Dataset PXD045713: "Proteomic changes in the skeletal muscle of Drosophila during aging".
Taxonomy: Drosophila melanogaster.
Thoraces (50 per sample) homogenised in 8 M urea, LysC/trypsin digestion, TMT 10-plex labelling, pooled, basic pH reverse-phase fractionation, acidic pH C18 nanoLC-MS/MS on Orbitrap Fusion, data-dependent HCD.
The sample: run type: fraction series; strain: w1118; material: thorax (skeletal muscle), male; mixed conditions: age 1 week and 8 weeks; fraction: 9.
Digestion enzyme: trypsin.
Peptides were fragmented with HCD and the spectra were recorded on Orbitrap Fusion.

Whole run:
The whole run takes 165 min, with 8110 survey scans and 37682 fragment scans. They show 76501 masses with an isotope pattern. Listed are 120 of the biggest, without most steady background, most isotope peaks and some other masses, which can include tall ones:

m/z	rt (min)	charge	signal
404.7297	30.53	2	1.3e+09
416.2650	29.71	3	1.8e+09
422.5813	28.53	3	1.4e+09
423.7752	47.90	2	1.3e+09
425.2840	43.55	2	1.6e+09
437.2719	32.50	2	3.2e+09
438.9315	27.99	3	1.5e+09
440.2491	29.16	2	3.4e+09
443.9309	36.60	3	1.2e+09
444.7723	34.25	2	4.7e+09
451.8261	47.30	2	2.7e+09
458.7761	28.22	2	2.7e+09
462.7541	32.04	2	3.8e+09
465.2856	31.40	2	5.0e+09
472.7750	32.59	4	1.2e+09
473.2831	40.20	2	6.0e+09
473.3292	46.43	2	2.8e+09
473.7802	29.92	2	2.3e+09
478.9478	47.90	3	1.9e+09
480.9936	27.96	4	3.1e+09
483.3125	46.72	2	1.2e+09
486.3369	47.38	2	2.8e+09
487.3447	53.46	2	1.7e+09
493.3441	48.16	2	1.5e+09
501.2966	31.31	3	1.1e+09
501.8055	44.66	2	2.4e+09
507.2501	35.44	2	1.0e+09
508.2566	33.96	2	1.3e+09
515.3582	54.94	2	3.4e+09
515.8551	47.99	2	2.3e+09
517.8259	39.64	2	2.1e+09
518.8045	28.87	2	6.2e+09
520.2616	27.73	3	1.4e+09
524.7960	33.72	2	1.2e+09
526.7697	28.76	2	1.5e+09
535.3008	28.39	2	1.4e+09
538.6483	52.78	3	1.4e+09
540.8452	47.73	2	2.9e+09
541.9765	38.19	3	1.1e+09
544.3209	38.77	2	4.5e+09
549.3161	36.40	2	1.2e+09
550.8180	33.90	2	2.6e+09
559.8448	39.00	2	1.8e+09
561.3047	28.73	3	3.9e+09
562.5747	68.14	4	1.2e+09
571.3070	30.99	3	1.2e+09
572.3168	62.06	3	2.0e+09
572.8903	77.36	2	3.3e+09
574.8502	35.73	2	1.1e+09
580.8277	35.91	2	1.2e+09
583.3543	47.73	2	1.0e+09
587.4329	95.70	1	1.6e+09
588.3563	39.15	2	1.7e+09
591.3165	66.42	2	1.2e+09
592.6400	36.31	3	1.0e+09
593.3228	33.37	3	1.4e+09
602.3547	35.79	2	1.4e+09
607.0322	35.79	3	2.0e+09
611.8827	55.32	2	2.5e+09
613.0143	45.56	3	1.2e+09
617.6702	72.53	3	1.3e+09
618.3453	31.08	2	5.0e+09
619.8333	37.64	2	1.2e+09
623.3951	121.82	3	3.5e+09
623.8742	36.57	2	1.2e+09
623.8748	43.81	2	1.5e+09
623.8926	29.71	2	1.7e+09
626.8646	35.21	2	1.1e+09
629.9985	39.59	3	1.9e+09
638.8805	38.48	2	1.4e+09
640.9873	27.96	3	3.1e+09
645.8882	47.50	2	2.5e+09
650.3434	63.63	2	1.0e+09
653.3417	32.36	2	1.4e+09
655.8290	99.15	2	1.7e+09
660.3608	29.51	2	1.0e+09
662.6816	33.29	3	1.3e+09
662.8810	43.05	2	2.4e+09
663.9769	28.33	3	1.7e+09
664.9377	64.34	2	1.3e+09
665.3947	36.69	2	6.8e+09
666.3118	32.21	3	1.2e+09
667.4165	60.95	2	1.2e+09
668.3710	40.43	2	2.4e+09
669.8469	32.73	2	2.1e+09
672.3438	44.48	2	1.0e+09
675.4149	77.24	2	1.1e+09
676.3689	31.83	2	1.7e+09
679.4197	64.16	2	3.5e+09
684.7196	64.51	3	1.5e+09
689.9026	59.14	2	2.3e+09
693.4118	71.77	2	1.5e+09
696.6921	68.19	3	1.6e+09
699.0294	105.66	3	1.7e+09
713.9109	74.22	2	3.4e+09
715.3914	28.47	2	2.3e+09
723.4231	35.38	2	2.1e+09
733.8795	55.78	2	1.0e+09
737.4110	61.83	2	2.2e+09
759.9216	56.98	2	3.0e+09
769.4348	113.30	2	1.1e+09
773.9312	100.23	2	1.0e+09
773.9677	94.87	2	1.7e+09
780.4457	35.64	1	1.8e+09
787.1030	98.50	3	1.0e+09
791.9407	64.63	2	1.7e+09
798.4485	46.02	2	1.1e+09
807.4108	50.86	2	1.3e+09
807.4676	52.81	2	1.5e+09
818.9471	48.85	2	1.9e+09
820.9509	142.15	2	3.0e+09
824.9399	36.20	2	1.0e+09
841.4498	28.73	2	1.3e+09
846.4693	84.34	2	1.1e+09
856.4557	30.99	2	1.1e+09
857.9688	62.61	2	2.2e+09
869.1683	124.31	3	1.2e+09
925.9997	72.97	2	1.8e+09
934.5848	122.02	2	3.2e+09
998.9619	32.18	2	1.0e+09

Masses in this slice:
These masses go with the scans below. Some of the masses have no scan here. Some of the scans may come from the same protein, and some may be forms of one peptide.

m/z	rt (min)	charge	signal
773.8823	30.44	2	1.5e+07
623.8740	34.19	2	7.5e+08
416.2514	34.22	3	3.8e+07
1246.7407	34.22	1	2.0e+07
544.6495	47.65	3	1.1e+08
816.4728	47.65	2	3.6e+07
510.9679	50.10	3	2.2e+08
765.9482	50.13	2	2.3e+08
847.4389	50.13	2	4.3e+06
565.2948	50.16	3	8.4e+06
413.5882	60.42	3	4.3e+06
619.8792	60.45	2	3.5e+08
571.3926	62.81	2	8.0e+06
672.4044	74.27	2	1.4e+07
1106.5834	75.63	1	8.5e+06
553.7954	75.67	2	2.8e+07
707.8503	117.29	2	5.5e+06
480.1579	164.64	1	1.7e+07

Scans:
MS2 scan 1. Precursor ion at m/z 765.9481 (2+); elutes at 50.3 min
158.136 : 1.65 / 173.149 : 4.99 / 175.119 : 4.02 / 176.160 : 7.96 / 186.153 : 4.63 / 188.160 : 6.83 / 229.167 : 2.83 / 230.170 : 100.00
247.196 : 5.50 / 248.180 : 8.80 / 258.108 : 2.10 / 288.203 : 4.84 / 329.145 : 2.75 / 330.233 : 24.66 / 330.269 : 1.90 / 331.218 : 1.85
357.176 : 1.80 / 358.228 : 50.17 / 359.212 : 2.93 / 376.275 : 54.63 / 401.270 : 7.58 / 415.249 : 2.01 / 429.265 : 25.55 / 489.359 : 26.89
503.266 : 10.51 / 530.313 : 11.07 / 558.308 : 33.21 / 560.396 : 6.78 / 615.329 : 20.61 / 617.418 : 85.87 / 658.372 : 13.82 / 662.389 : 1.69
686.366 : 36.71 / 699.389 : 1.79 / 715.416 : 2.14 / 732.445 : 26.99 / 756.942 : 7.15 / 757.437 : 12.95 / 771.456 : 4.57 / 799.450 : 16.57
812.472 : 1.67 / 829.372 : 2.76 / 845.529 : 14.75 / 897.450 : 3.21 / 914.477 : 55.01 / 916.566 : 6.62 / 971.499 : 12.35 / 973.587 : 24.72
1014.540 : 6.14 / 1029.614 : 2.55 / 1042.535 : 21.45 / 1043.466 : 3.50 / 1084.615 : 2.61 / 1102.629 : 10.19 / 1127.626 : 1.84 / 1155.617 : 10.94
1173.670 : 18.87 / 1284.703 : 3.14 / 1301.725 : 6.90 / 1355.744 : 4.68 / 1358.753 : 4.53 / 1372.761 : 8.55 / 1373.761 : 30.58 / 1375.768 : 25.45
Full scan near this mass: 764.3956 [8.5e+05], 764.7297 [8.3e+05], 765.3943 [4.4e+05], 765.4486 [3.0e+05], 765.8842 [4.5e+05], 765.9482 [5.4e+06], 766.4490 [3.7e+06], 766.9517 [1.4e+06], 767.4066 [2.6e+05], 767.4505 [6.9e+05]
Assignment: (tmt)-QAEGAIDGALK(tmt)
Confidence in the match: 99%
Alternative assignments: none
Protein: RH51979p (CG1648, Q8IGD2)
Labelled peaks:
230.170  intact tag
617.418  y(4)
914.477  b(7)
376.275  y(1)
358.228  b(1)
686.366  b(5)
558.308  b(3)
732.445  y(5)
489.359  y(2)
429.265  b(2)
973.587  y(8)
330.233  a(1)
1042.535  b(9)
615.329  b(4)
1173.670  y(10)
799.450  b(6)
845.529  y(6)
658.372  a(5)
757.437  p-17^2+
971.499  b(8)
530.313  a(3)
1155.617  b(10)
1102.629  y(9)
401.270  a(2)
756.942  p-18^2+
560.396  y(3)
916.566  y(7)
1014.540  a(9)
771.456  a(6)
897.450  b(7)-17
329.145  int. AEGA
1084.615  y(9)-18
715.416  y(5)-17
258.108  int. AEG
1127.626  a(10)
357.176  int. GAID

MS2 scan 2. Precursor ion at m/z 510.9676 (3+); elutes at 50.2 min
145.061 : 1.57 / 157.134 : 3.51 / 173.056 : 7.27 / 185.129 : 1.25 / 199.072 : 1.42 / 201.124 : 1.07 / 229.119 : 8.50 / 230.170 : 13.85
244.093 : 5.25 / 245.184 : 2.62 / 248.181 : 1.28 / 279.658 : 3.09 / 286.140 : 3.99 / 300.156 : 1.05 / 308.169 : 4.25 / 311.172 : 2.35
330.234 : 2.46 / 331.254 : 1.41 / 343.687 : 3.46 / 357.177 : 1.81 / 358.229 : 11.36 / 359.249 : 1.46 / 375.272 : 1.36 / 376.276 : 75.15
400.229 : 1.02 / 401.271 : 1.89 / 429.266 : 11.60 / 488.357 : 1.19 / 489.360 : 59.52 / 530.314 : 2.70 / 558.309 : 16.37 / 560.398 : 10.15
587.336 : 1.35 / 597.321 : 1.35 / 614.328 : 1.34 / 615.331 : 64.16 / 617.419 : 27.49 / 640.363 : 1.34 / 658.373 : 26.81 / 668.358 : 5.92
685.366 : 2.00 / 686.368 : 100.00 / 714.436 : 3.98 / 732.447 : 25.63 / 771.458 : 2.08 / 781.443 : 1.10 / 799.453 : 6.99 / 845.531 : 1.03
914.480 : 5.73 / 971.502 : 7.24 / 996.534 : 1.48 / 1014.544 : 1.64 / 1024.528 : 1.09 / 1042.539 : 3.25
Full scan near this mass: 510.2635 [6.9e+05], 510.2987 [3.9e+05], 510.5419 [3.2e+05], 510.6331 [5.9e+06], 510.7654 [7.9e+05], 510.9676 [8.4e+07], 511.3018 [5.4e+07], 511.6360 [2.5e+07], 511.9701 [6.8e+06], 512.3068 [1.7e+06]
Same neutral mass as scan 1, at another charge and at about the same time. The peaks in common include that scan's b(8), b(9), y(1), y(2), y(3), y(4), y(5) and y(6).
Assignment: (tmt)-QAEGAIDGALK(tmt)
Confidence in the match: 99%
Alternative assignments: none
Protein: RH51979p (CG1648, Q8IGD2)
Labelled peaks:
686.368  b(5)
376.276  y(1)
615.331  b(4)
489.360  y(2)
617.419  y(4)
658.373  a(5)
732.447  y(5)
558.309  b(3)
230.170  intact tag
429.266  b(2)
358.229  b(1)
560.398  y(3)
229.119  int. ID
173.056  int. DG
971.502  b(8)
799.453  b(6)
668.358  b(5)-18
914.480  b(7)
244.093  int. DGA
286.140  int. IDG
714.436  y(5)-18
157.134  int. AI-28
1042.539  b(9)
530.314  a(3)
245.184  y(2)^2+
330.234  a(1)
771.458  a(6)
401.271  a(2)
357.177  int. GAID
1014.544  a(9)
145.061  int. DG-28
359.249  y(1)-17
597.321  b(4)-18
587.336  y(10)^2+
185.129  int. AI
781.443  b(6)-18
1024.528  b(9)-18
201.124  int. ID-28
300.156  int. AID
845.531  y(6)

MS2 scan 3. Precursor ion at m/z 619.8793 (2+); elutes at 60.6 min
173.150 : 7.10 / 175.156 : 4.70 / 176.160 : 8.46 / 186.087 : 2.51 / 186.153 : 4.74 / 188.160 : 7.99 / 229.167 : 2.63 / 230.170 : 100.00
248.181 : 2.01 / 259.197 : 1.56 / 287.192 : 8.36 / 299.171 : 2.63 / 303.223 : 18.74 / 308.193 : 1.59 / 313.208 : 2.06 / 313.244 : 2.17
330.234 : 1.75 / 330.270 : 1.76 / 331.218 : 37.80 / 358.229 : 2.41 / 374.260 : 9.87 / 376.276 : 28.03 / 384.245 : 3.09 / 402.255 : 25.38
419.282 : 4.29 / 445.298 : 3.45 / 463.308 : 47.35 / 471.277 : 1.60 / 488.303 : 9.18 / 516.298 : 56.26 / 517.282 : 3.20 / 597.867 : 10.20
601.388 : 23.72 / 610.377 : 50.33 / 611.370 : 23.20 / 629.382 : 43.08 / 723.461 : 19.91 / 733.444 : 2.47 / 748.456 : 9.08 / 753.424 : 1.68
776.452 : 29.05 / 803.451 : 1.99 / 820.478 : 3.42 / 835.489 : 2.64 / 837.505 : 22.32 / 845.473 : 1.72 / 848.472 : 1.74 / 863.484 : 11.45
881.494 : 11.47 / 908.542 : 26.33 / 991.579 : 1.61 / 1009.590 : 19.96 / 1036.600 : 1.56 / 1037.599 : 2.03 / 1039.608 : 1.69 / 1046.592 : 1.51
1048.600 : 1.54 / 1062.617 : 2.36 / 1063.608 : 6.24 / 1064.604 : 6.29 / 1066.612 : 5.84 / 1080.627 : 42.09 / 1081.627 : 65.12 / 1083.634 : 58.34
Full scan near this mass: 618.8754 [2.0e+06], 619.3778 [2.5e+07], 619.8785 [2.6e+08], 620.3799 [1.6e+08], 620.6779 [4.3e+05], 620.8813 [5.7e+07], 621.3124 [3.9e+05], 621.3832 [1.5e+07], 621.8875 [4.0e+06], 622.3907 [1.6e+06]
Assignment: (tmt)-TANLFSK(tmt)
Confidence in the match: 99%
Alternative assignments: none
Protein: RH51979p (CG1648, Q8IGD2)
Labelled peaks:
230.170  intact tag
516.298  b(3)
610.377  y(3)
463.308  y(2)
629.382  b(4)
331.218  b(1)
776.452  b(5)
376.276  y(1)
908.542  y(6)
402.255  b(2)
601.388  a(4)
611.370  p-17^2+
837.505  y(5)
723.461  y(4)
303.223  a(1)
863.484  b(6)
374.260  a(2)
488.303  a(3)
748.456  a(5)
445.298  y(2)-18
820.478  y(5)-17
384.245  b(2)-18
835.489  a(6)
299.171  int. ANL
186.087  int. AN
845.473  b(6)-18

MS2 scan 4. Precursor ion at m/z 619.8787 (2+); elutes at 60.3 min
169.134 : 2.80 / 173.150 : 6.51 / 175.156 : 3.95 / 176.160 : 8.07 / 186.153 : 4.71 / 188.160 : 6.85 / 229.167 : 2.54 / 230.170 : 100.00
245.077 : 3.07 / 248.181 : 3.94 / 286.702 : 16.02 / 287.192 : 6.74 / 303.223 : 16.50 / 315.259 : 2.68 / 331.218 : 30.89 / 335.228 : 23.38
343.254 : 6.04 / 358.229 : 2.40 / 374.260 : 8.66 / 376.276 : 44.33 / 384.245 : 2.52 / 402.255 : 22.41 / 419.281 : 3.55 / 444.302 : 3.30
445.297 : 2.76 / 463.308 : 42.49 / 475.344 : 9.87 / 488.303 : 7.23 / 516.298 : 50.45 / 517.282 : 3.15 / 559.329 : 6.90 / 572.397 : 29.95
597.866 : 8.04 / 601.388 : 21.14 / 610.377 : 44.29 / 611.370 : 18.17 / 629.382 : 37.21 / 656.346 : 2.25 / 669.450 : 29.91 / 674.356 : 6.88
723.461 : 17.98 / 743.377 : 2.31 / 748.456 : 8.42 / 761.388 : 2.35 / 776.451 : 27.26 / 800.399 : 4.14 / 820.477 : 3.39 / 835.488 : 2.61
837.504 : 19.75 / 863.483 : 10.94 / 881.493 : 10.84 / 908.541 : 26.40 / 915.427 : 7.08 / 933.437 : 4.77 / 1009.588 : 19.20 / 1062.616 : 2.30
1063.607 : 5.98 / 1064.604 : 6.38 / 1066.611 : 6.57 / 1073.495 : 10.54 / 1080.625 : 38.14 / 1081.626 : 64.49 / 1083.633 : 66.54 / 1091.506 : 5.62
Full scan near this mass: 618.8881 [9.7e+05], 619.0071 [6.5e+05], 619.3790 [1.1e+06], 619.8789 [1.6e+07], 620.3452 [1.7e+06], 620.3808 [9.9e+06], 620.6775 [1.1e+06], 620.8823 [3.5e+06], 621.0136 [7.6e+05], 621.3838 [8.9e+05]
The same precursor as scan 3 and at about the same time. Recurring here: that scan's b(5), b(6), y(1), y(2), y(3), y(4), y(5) and y(6).
Assignment: (tmt)-TANLFSK(tmt)
Confidence in the match: 99%
Alternative assignments: none
Protein: RH51979p (CG1648, Q8IGD2)
Labelled peaks:
230.170  intact tag
516.298  b(3)
376.276  y(1)
610.377  y(3)
463.308  y(2)
629.382  b(4)
331.218  b(1)
776.451  b(5)
908.541  y(6)
402.255  b(2)
601.388  a(4)
837.504  y(5)
611.370  p-17^2+
723.461  y(4)
303.223  a(1)
863.483  b(6)
374.260  a(2)
748.456  a(5)
488.303  a(3)
820.477  y(5)-17
445.297  y(2)-18
835.488  a(6)
384.245  b(2)-18
Probably mixed in: (tmt)-LTDDSGDTGVPPVK(tmt) (3+), giving b(2) 444.302, y(2) 475.344, b(3) 559.329, y(3) 572.397, y(4) 669.450, b(4) 674.356, b(5) 761.388, b(7) 933.437, b(9) 1091.506

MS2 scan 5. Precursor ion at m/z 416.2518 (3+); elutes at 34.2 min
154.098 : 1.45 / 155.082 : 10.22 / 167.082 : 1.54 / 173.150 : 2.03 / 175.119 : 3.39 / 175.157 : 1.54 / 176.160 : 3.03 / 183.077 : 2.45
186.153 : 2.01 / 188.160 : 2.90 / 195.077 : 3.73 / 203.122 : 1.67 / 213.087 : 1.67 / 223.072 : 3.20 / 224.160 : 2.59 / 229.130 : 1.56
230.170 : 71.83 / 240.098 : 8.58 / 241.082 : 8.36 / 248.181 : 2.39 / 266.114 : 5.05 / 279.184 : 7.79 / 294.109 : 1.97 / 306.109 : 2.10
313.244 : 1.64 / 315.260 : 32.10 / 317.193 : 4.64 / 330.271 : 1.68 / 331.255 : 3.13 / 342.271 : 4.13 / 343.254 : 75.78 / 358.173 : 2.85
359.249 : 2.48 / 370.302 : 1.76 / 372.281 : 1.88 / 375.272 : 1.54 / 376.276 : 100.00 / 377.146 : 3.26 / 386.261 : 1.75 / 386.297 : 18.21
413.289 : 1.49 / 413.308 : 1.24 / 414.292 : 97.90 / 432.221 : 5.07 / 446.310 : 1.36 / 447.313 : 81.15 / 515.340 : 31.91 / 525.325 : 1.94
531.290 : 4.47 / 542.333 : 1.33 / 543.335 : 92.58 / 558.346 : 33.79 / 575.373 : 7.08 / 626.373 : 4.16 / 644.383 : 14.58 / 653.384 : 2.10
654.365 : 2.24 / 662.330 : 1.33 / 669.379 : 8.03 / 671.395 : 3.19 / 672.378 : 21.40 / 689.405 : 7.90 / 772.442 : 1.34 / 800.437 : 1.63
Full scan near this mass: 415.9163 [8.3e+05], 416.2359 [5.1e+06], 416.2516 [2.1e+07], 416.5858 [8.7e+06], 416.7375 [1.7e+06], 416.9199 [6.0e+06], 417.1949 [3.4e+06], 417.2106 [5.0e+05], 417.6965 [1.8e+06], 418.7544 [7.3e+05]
Assignment: (tmt)-LAEEQAK(tmt)
Confidence in the match: 95%
Alternative assignments: none
Protein: RH51979p (CG1648, Q8IGD2)
Labelled peaks:
376.276  y(1)
414.292  b(2)
543.335  b(3)
447.313  y(2)
343.254  b(1)
230.170  intact tag
558.346  y(3)-17
315.260  a(1)
515.340  a(3)
672.378  b(4)
386.297  a(2)
644.383  a(4)
575.373  y(3)
224.160  y(2)^2+
359.249  y(1)-17
654.365  b(4)-18
525.325  b(3)-18
800.437  b(5)
772.442  a(5)

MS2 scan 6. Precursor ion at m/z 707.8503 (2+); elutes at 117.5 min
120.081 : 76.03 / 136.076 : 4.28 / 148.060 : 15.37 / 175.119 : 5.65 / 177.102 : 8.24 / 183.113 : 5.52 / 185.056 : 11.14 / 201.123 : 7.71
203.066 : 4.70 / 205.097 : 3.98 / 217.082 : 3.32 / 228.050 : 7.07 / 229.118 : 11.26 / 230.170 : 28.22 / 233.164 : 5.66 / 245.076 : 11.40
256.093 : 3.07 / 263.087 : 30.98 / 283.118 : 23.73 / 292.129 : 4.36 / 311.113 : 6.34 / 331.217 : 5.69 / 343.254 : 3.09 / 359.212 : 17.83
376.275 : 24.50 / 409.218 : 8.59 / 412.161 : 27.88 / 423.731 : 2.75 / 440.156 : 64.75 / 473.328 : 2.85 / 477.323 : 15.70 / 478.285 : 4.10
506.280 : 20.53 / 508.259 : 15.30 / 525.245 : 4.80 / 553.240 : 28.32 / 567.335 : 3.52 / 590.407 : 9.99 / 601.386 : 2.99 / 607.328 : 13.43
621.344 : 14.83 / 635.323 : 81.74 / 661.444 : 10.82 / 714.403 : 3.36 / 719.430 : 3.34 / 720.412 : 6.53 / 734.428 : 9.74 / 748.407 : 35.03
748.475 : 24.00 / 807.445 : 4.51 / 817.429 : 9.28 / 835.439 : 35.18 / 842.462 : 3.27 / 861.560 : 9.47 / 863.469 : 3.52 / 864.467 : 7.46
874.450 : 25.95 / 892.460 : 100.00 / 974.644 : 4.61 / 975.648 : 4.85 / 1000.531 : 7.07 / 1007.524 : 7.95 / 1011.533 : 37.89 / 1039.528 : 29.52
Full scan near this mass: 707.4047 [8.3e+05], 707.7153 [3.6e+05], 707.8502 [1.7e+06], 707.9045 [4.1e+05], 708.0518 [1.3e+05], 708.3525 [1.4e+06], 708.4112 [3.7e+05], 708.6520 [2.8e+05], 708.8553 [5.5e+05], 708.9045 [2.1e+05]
Assignment: (tmt)-EFELSGFLDE
Confidence in the match: 99%
Alternative assignments: none
Protein: RE13429p (CG10634, Q8IGW2)
Labelled peaks:
892.460  b(6)
635.323  b(3)
120.081  Imm-F
1011.533  a(7)
835.439  b(5)
748.407  b(4)
263.087  y(2)
1039.528  b(7)
230.170  intact tag
874.450  b(6)-18
506.280  b(2)
359.212  b(1)
148.060  y(1)
607.328  a(3)
245.076  y(2)-18
229.118  int. LD
817.429  b(5)-18
177.102  int. GF-28
201.123  int. LS
864.467  a(6)
720.412  a(4)
331.217  a(1)
183.113  int. LS-18
807.445  a(5)
292.129  int. SGF
478.285  a(2)
205.097  int. GF

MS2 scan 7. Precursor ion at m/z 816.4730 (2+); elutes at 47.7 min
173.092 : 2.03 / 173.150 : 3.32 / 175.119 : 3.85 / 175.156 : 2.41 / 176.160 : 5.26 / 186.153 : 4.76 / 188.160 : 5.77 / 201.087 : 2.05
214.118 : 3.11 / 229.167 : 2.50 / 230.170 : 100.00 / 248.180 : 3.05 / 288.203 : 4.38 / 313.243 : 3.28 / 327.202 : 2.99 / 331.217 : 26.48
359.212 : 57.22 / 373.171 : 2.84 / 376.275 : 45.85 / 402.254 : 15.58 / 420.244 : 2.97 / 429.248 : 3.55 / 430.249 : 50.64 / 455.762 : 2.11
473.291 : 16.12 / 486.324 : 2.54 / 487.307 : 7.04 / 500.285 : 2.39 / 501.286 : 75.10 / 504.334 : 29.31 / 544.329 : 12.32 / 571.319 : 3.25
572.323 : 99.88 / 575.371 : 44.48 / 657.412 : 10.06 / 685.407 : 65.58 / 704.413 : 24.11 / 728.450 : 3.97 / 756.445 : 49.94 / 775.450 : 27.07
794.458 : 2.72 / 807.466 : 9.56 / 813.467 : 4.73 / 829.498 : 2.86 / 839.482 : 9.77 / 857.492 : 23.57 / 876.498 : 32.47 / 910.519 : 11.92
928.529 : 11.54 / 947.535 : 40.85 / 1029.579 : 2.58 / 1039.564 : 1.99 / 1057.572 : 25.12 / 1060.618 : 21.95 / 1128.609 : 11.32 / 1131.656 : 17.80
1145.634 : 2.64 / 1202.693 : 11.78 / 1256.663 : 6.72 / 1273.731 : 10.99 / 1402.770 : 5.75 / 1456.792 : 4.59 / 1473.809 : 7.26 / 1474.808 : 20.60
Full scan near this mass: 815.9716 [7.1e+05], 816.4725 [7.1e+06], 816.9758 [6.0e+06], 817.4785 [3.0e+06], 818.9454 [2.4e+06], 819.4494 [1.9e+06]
Assignment: (tmt)-EAAALATAEAQK(tmt)
Confidence in the match: 99%
Alternative assignments: none
Protein: RH51979p (CG1648, Q8IGD2)
Labelled peaks:
230.170  intact tag
572.323  b(4)
501.286  b(3)
685.407  b(5)
359.212  b(1)
430.249  b(2)
756.445  b(6)
376.275  y(1)
575.371  y(3)
947.535  y(7)
876.498  y(6)
504.334  y(2)
775.450  y(5)
331.217  a(1)
1057.572  b(9)
704.413  y(4)
857.492  b(7)
1060.618  y(8)
1131.656  y(9)
473.291  a(3)
402.254  a(2)
544.329  a(4)
910.519  b(8)-18
1202.693  y(10)
928.529  b(8)
1128.609  b(10)
1273.731  y(11)
657.412  a(5)
839.482  b(7)-18
807.466  p-18^2+
487.307  y(2)-17
1256.663  b(11)
728.450  a(6)
214.118  int. AAA
327.202  int. AAAL
829.498  a(7)
373.171  int. ATAE
1029.579  a(9)
486.324  y(2)-18
201.087  int. AE
173.092  int. AT
1039.564  b(9)-18

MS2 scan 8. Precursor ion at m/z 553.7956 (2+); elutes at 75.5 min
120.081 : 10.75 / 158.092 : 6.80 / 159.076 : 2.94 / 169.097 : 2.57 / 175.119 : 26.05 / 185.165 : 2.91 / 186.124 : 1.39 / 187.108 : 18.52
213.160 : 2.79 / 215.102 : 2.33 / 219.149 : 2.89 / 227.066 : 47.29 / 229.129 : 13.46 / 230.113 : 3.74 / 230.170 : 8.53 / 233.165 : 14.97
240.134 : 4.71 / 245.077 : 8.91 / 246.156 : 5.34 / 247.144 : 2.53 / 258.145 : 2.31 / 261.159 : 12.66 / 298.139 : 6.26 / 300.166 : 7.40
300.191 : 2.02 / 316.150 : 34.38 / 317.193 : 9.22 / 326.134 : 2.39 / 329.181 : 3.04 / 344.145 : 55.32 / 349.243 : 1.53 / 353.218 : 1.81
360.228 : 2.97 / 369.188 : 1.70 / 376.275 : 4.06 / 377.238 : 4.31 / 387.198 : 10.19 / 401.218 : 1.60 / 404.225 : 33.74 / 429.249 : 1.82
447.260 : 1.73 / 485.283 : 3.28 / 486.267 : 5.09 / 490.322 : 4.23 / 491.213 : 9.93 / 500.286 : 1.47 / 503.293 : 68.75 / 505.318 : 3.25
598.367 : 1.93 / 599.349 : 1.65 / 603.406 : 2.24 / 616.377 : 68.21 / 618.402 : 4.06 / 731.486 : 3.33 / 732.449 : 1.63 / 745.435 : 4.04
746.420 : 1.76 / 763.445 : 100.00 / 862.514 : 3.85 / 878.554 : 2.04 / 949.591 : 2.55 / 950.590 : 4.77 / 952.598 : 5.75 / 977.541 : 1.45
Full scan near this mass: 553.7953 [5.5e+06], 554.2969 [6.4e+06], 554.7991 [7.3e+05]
Assignment: (ac)-SDVFIVSAAR
Confidence in the match: 99%
Alternative assignments: none
Protein: FI23938p1 (CG9149-RA, T1W0I3)
Labelled peaks:
763.445  y(7)
503.293  y(5)
616.377  y(6)
344.145  b(3)
227.066  b(2)-18
316.150  a(3)
404.225  y(4)
175.119  y(1)
187.108  int. VS
233.165  int. FI-28
229.129  y(2)-17
261.159  int. FI
120.081  Imm-F
387.198  y(4)-17
491.213  b(4)
317.193  y(3)
245.077  b(2)
300.166  y(3)-17
158.092  y(1)-17
246.156  y(2)
486.267  y(5)-17
240.134  int. VSA-18
745.435  y(7)-18
862.514  y(8)
230.113  int. SAA
485.283  y(5)-18
329.181  int. VSAA
360.228  int. VFI
159.076  int. SA
185.165  int. IV-28
219.149  int. VF-28
213.160  int. IV
169.097  int. VS-18
247.144  int. VF
326.134  b(3)-18
215.102  int. DV
258.145  int. VSA
300.191  int. IVS
598.367  y(6)-18
746.420  y(7)-17
447.260  int. FIVS
599.349  y(6)-17
977.541  y(9)

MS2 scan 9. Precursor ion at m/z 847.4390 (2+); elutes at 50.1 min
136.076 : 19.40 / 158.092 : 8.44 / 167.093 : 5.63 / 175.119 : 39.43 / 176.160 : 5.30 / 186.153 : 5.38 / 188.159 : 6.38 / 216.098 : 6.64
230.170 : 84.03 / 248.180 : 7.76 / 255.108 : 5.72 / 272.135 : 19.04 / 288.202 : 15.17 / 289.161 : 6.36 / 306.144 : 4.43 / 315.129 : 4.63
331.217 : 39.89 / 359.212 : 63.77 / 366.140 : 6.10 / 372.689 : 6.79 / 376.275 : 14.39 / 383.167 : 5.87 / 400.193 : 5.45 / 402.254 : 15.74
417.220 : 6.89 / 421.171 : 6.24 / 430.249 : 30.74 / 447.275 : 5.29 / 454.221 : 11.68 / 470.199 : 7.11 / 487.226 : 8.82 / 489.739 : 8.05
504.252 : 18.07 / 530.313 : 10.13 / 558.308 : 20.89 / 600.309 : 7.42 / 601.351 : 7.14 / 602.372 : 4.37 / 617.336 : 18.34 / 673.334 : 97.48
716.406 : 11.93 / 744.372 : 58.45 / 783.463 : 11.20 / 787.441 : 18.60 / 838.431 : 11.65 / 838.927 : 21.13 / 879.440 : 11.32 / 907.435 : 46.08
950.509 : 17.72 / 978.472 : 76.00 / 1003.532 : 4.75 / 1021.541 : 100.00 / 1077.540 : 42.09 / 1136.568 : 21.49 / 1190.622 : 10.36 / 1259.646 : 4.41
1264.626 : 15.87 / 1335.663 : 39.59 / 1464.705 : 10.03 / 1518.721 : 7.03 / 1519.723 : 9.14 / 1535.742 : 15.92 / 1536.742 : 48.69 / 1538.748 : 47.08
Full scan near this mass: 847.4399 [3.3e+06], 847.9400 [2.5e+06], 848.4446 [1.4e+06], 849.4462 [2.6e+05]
Assignment: (tmt)-EAQDAYAVLSQNR
Confidence in the match: 99%
Alternative assignments: none
Protein: FI23938p1 (CG9149-RA, T1W0I3)
Labelled peaks:
1021.541  y(9)
673.334  b(4)
230.170  intact tag
978.472  b(7)
359.212  b(1)
744.372  b(5)
907.435  b(6)
1077.540  b(8)
331.217  a(1)
1335.663  y(12)
175.119  y(1)
430.249  b(2)
1136.568  y(10)
838.927  p-17^2+
558.308  b(3)
136.076  Imm-Y
272.135  y(2)-17
787.441  y(7)
617.336  y(5)
504.252  y(4)
950.509  y(8)
1264.626  y(11)
402.254  a(2)
716.406  y(6)
838.431  p-18^2+
879.440  a(6)
1190.622  b(9)
530.313  a(3)
487.226  y(4)-17
158.092  y(1)-17
600.309  y(5)-17
417.220  y(3)
216.098  int. SQ
289.161  y(2)
421.171  int. DAYA
400.193  y(3)-17
1003.532  y(9)-18
315.129  int. AQD
306.144  int. AYA
1259.646  b(10)-18

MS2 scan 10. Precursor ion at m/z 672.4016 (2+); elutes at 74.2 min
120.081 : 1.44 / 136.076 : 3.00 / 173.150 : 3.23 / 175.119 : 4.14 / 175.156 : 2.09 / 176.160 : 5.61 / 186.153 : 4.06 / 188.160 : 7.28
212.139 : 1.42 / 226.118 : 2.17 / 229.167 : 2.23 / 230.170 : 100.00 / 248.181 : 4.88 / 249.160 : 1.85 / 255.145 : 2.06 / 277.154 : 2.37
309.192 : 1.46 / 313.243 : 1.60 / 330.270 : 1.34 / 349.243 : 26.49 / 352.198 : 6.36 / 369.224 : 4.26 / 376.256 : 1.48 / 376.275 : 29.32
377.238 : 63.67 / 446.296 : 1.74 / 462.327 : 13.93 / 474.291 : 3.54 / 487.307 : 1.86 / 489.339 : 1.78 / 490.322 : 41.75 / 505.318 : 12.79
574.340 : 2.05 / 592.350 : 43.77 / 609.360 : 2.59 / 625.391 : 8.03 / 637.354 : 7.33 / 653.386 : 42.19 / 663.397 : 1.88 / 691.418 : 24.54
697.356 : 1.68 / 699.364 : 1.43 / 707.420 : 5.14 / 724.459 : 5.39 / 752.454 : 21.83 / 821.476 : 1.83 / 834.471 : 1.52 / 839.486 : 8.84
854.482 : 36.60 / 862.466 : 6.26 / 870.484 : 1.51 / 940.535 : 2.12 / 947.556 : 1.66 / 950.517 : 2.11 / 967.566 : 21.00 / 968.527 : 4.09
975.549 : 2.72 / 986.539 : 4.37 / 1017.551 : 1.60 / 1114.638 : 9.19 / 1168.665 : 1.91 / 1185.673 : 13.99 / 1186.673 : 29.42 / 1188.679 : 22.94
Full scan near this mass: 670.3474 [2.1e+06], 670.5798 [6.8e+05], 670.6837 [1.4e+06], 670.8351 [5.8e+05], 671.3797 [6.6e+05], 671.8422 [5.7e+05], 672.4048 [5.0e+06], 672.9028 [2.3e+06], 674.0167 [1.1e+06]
Assignment: (tmt)-FIYVSEK(tmt)
Confidence in the match: 99%
Alternative assignments: none
Protein: DDRGK domain-containing protein 1 (Ddrgk1, Q9VDD1)
Labelled peaks:
230.170  intact tag
377.238  b(1)
592.350  y(3)
653.386  b(3)
490.322  b(2)
854.482  y(5)
376.275  y(1)
349.243  a(1)
691.418  y(4)
752.454  b(4)
967.566  y(6)
462.327  a(2)
505.318  y(2)
839.486  b(5)
625.391  a(3)
724.459  a(4)
968.527  b(6)
136.076  Imm-Y
277.154  int. IY
940.535  a(6)
950.517  b(6)-18
574.340  y(3)-18
663.397  p-18^2+
487.307  y(2)-18
249.160  int. IY-28
821.476  b(5)-18
120.081  Imm-F

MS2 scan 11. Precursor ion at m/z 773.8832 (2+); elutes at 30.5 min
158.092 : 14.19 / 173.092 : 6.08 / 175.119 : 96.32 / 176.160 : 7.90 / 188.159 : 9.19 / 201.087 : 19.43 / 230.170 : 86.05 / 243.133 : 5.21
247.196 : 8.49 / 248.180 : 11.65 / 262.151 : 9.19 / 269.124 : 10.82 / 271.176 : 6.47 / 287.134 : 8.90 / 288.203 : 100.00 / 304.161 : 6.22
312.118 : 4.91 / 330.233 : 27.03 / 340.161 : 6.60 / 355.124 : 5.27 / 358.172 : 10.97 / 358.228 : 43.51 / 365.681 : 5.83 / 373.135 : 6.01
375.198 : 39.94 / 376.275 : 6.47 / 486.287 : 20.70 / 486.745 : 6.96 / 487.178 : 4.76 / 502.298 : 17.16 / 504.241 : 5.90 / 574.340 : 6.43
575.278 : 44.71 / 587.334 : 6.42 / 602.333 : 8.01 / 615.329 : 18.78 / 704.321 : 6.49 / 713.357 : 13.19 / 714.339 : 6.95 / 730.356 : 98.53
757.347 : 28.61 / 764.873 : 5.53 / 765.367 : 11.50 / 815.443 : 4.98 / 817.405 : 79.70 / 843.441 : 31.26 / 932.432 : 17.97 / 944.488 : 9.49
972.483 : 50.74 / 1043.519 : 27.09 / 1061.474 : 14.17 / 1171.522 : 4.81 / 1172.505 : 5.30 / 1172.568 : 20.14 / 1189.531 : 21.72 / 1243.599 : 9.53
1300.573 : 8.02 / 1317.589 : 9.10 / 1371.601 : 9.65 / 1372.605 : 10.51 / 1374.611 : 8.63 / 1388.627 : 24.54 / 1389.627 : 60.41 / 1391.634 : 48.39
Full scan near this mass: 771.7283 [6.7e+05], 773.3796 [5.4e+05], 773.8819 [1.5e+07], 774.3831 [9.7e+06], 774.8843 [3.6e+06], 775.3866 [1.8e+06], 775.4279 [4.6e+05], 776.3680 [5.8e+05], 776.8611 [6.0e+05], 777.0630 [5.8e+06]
Assignment: (tmt)-QQEDLEAEAER
Confidence in the match: 99%
Alternative assignments: none
Protein: DDRGK domain-containing protein 1 (Ddrgk1, Q9VDD1)
Labelled peaks:
730.356  b(4)
175.119  y(1)
230.170  intact tag
817.405  y(7)
972.483  b(6)
575.278  y(5)
358.228  b(1)
375.198  y(3)
843.441  b(5)
1043.519  b(7)
330.233  a(1)
1189.531  y(10)
486.287  b(2)
1172.568  b(8)
201.087  int. EA
615.329  b(3)
932.432  y(8)
158.092  y(1)-17
1061.474  y(9)
765.367  p-17^2+
358.172  y(3)-17
1243.599  b(9)
944.488  a(6)
287.134  y(2)-17
704.321  y(6)
587.334  a(3)
304.161  y(2)
173.092  int. EA-28
373.135  int. QED
504.241  y(4)
764.873  p-18^2+
1172.505  y(10)-17
355.124  int. QED-18
243.133  int. LE
815.443  a(5)
1171.522  y(10)-18

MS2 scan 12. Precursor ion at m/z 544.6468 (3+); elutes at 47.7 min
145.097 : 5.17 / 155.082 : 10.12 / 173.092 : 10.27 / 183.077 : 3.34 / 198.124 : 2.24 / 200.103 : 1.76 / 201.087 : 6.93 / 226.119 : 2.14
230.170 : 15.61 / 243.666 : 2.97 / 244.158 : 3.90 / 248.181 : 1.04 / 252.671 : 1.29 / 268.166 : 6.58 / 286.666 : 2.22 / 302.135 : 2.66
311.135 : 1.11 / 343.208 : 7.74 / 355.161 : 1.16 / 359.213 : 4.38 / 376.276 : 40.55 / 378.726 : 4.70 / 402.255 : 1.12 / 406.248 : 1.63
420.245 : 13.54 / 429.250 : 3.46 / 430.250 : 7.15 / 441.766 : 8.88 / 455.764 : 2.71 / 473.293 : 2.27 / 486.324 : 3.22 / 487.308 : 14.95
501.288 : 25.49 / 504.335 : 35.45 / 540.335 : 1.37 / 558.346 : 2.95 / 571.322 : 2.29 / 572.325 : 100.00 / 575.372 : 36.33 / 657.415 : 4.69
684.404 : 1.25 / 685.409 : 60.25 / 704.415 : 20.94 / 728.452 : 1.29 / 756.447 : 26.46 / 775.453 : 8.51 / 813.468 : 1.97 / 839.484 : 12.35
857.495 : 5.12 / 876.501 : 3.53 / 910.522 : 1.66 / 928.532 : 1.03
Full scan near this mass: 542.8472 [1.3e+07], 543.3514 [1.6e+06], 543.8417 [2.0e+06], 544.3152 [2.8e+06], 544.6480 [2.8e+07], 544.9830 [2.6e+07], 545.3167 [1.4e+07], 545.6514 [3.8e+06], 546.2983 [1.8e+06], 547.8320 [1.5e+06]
The same neutral mass as scan 7, in a different charge state and at about the same time. Recurring here: scan 7's b(7), b(8), y(1), y(2), y(3), y(4), y(5) and y(6).
Assignment: (tmt)-EAAALATAEAQK(tmt)
Confidence in the match: 90%
Alternative assignments: none
Protein: RH51979p (CG1648, Q8IGD2)
Labelled peaks:
572.325  b(4)
685.409  b(5)
376.276  y(1)
575.372  y(3)
504.335  y(2)
756.447  b(6)
501.288  b(3)
704.415  y(4)
230.170  intact tag
487.308  y(2)-17
839.484  b(7)-18
173.092  int. AT
155.082  int. AT-18
775.453  y(5)
430.250  b(2)
201.087  int. AE
145.097  int. AT-28
857.495  b(7)
657.415  a(5)
359.213  b(1)
244.158  y(2)-17^2+
876.501  y(6)
183.077  int. AE-18
486.324  y(2)-18
558.346  y(3)-17
302.135  int. TAE
473.293  a(3)
200.103  int. AQ
910.522  b(8)-18
252.671  y(2)^2+
728.452  a(6)
402.255  a(2)
928.532  b(8)

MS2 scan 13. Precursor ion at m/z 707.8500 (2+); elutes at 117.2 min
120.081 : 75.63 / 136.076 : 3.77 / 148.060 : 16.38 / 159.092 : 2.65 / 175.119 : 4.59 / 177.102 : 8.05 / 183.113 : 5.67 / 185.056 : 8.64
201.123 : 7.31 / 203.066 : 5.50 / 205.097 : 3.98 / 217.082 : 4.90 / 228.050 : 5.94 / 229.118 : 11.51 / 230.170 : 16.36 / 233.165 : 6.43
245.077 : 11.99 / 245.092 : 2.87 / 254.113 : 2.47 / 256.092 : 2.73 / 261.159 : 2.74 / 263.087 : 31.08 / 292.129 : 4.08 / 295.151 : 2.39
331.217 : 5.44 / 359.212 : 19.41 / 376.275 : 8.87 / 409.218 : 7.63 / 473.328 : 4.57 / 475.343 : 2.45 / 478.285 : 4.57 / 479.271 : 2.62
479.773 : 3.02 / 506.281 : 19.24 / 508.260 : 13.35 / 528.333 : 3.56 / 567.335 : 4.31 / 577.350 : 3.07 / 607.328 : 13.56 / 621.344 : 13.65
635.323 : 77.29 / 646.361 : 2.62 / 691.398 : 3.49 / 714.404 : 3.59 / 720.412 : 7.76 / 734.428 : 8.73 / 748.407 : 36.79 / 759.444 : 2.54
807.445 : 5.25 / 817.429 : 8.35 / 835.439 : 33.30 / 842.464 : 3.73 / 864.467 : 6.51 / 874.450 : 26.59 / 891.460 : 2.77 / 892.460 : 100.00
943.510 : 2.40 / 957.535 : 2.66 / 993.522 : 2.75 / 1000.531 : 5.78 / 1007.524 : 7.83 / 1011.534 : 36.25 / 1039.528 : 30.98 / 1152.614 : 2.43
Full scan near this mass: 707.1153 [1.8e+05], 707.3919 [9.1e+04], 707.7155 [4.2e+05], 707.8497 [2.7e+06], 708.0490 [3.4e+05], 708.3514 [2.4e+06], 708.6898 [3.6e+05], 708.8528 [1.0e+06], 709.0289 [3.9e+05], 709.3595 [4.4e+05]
Same precursor as scan 6 and at about the same time. Recurring here: scan 6's b(2), b(3), b(4), b(5), b(6), b(7), y(1) and y(2).
Assignment: (tmt)-EFELSGFLDE
Confidence in the match: 99%
Alternative assignments: none
Protein: RE13429p (CG10634, Q8IGW2)
Labelled peaks:
892.460  b(6)
635.323  b(3)
120.081  Imm-F
748.407  b(4)
1011.534  a(7)
835.439  b(5)
263.087  y(2)
1039.528  b(7)
874.450  b(6)-18
359.212  b(1)
506.281  b(2)
148.060  y(1)
230.170  intact tag
607.328  a(3)
245.077  y(2)-18
229.118  int. LD
817.429  b(5)-18
177.102  int. GF-28
720.412  a(4)
201.123  int. LS
864.467  a(6)
233.165  int. FL-28
183.113  int. LS-18
331.217  a(1)
807.445  a(5)
478.285  a(2)
292.129  int. SGF
205.097  int. GF
261.159  int. FL
1152.614  b(8)

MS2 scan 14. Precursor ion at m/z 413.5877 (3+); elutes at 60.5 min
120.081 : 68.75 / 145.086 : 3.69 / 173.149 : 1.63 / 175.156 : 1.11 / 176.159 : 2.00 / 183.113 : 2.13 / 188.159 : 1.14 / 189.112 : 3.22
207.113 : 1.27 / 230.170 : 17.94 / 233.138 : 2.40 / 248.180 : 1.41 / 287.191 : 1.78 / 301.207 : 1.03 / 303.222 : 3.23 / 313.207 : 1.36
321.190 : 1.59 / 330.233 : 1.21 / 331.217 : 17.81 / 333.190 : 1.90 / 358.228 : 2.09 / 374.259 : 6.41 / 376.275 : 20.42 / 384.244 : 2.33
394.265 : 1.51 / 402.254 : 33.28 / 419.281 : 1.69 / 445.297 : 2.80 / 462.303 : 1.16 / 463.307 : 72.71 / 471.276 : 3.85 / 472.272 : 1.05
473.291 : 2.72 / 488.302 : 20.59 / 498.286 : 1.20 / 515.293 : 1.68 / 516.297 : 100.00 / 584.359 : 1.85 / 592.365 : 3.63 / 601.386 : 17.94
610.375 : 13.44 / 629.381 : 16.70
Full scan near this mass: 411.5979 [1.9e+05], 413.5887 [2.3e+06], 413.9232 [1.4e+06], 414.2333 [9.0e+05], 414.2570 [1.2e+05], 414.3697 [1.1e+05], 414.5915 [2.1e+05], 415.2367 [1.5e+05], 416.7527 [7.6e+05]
Same neutral mass as scan 4, in a different charge state and at about the same time. The peaks in common include scan 4's b(1), b(2), b(3), b(4), y(1), y(2) and y(3).
Assignment: (tmt)-TANLFSK(tmt)
Confidence in the match: 99%
Alternative assignments: none
Protein: RH51979p (CG1648, Q8IGD2)
Labelled peaks:
516.297  b(3)
463.307  y(2)
120.081  Imm-F
402.254  b(2)
488.302  a(3)
376.275  y(1)
230.170  intact tag
601.386  a(4)
331.217  b(1)
629.381  b(4)
610.375  y(3)
374.259  a(2)
592.365  y(3)-18
303.222  a(1)
445.297  y(2)-18
384.244  b(2)-18
498.286  b(3)-18

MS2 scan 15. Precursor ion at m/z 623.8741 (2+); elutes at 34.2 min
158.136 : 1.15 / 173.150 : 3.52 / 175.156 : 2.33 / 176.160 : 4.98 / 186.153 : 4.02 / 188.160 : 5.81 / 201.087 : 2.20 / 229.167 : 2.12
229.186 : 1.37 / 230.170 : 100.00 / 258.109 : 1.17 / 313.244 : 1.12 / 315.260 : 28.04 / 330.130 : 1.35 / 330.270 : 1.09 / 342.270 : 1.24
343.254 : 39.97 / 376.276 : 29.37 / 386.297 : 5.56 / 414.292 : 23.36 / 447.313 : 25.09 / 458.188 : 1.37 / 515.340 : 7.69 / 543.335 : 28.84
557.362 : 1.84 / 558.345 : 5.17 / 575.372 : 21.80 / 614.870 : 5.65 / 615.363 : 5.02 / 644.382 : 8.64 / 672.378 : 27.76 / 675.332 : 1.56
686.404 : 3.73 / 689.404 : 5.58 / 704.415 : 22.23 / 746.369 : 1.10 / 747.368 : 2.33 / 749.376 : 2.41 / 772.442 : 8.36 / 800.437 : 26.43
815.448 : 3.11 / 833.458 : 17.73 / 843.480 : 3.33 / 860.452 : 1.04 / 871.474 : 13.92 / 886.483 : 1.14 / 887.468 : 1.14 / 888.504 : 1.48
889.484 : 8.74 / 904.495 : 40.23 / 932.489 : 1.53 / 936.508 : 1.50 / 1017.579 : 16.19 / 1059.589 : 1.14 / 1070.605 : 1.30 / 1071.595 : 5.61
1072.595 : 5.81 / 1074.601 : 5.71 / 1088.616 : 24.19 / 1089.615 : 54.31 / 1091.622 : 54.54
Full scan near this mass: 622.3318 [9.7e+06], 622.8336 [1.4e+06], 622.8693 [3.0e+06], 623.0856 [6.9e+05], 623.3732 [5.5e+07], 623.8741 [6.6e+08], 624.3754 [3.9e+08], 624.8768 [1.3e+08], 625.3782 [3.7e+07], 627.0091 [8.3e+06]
Same neutral mass as scan 5, at another charge and at about the same time. Shared peaks include scan 5's b(1), b(2), b(3), b(4), b(5), y(1), y(2) and y(3).
Assignment: (tmt)-LAEEQAK(tmt)
Confidence in the match: 99%
Alternative assignments: none
Protein: RH51979p (CG1648, Q8IGD2)
Labelled peaks:
230.170  intact tag
904.495  y(6)
343.254  b(1)
376.276  y(1)
543.335  b(3)
315.260  a(1)
672.378  b(4)
800.437  b(5)
447.313  y(2)
414.292  b(2)
704.415  y(4)
575.372  y(3)
833.458  y(5)
871.474  b(6)
644.382  a(4)
772.442  a(5)
515.340  a(3)
614.870  p-18^2+
386.297  a(2)
558.345  y(3)-17
615.363  p-17^2+
686.404  y(4)-18
843.480  a(6)
815.448  y(5)-18
201.087  int. AE
557.362  y(3)-18
458.188  int. AEEQ
330.130  int. AEE
258.109  int. EQ
887.468  y(6)-17
886.483  y(6)-18

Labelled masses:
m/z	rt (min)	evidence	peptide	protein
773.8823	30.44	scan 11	(tmt)-QQEDLEAEAER	Ddrgk1
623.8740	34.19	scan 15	(tmt)-LAEEQAK(tmt)	RH51979p (Q8IGD2)
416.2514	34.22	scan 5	(tmt)-LAEEQAK(tmt)	RH51979p (Q8IGD2)
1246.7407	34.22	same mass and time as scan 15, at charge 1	(tmt)-LAEEQAK(tmt)	RH51979p (Q8IGD2)
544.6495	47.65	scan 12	(tmt)-EAAALATAEAQK(tmt)	RH51979p (Q8IGD2)
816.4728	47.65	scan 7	(tmt)-EAAALATAEAQK(tmt)	RH51979p (Q8IGD2)
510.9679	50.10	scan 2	(tmt)-QAEGAIDGALK(tmt)	RH51979p (Q8IGD2)
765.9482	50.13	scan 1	(tmt)-QAEGAIDGALK(tmt)	RH51979p (Q8IGD2)
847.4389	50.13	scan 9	(tmt)-EAQDAYAVLSQNR	FI23938p1 (T1W0I3)
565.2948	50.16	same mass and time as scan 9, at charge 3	(tmt)-EAQDAYAVLSQNR	FI23938p1 (T1W0I3)
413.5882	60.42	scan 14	(tmt)-TANLFSK(tmt)	RH51979p (Q8IGD2)
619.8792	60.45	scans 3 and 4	(tmt)-TANLFSK(tmt)	RH51979p (Q8IGD2)
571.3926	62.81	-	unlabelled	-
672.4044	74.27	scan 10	(tmt)-FIYVSEK(tmt)	Ddrgk1
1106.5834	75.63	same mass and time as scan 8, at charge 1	(ac)-SDVFIVSAAR	FI23938p1 (T1W0I3)
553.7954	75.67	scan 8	(ac)-SDVFIVSAAR	FI23938p1 (T1W0I3)
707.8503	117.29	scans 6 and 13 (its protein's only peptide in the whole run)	(tmt)-EFELSGFLDE	RE13429p (Q8IGW2) (rests on one peptide)
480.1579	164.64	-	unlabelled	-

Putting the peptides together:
- Scans 1, 2, 3, 4, 5, 7, 12, 14 and 15: 4 peptides of RH51979p (CG1648, Q8IGD2). These scans cover residues 27-33, 52-58, 81-92 and 176-186 of its 241 residues.
- Scans 8 and 9: 2 peptides of FI23938p1 (CG9149-RA, T1W0I3). These scans cover residues 36-45 and 206-218 of its 426 residues.
- Scans 10 and 11: 2 peptides of DDRGK domain-containing protein 1 (Ddrgk1, Q9VDD1). These scans cover residues 152-162 and 261-267 of its 309 residues.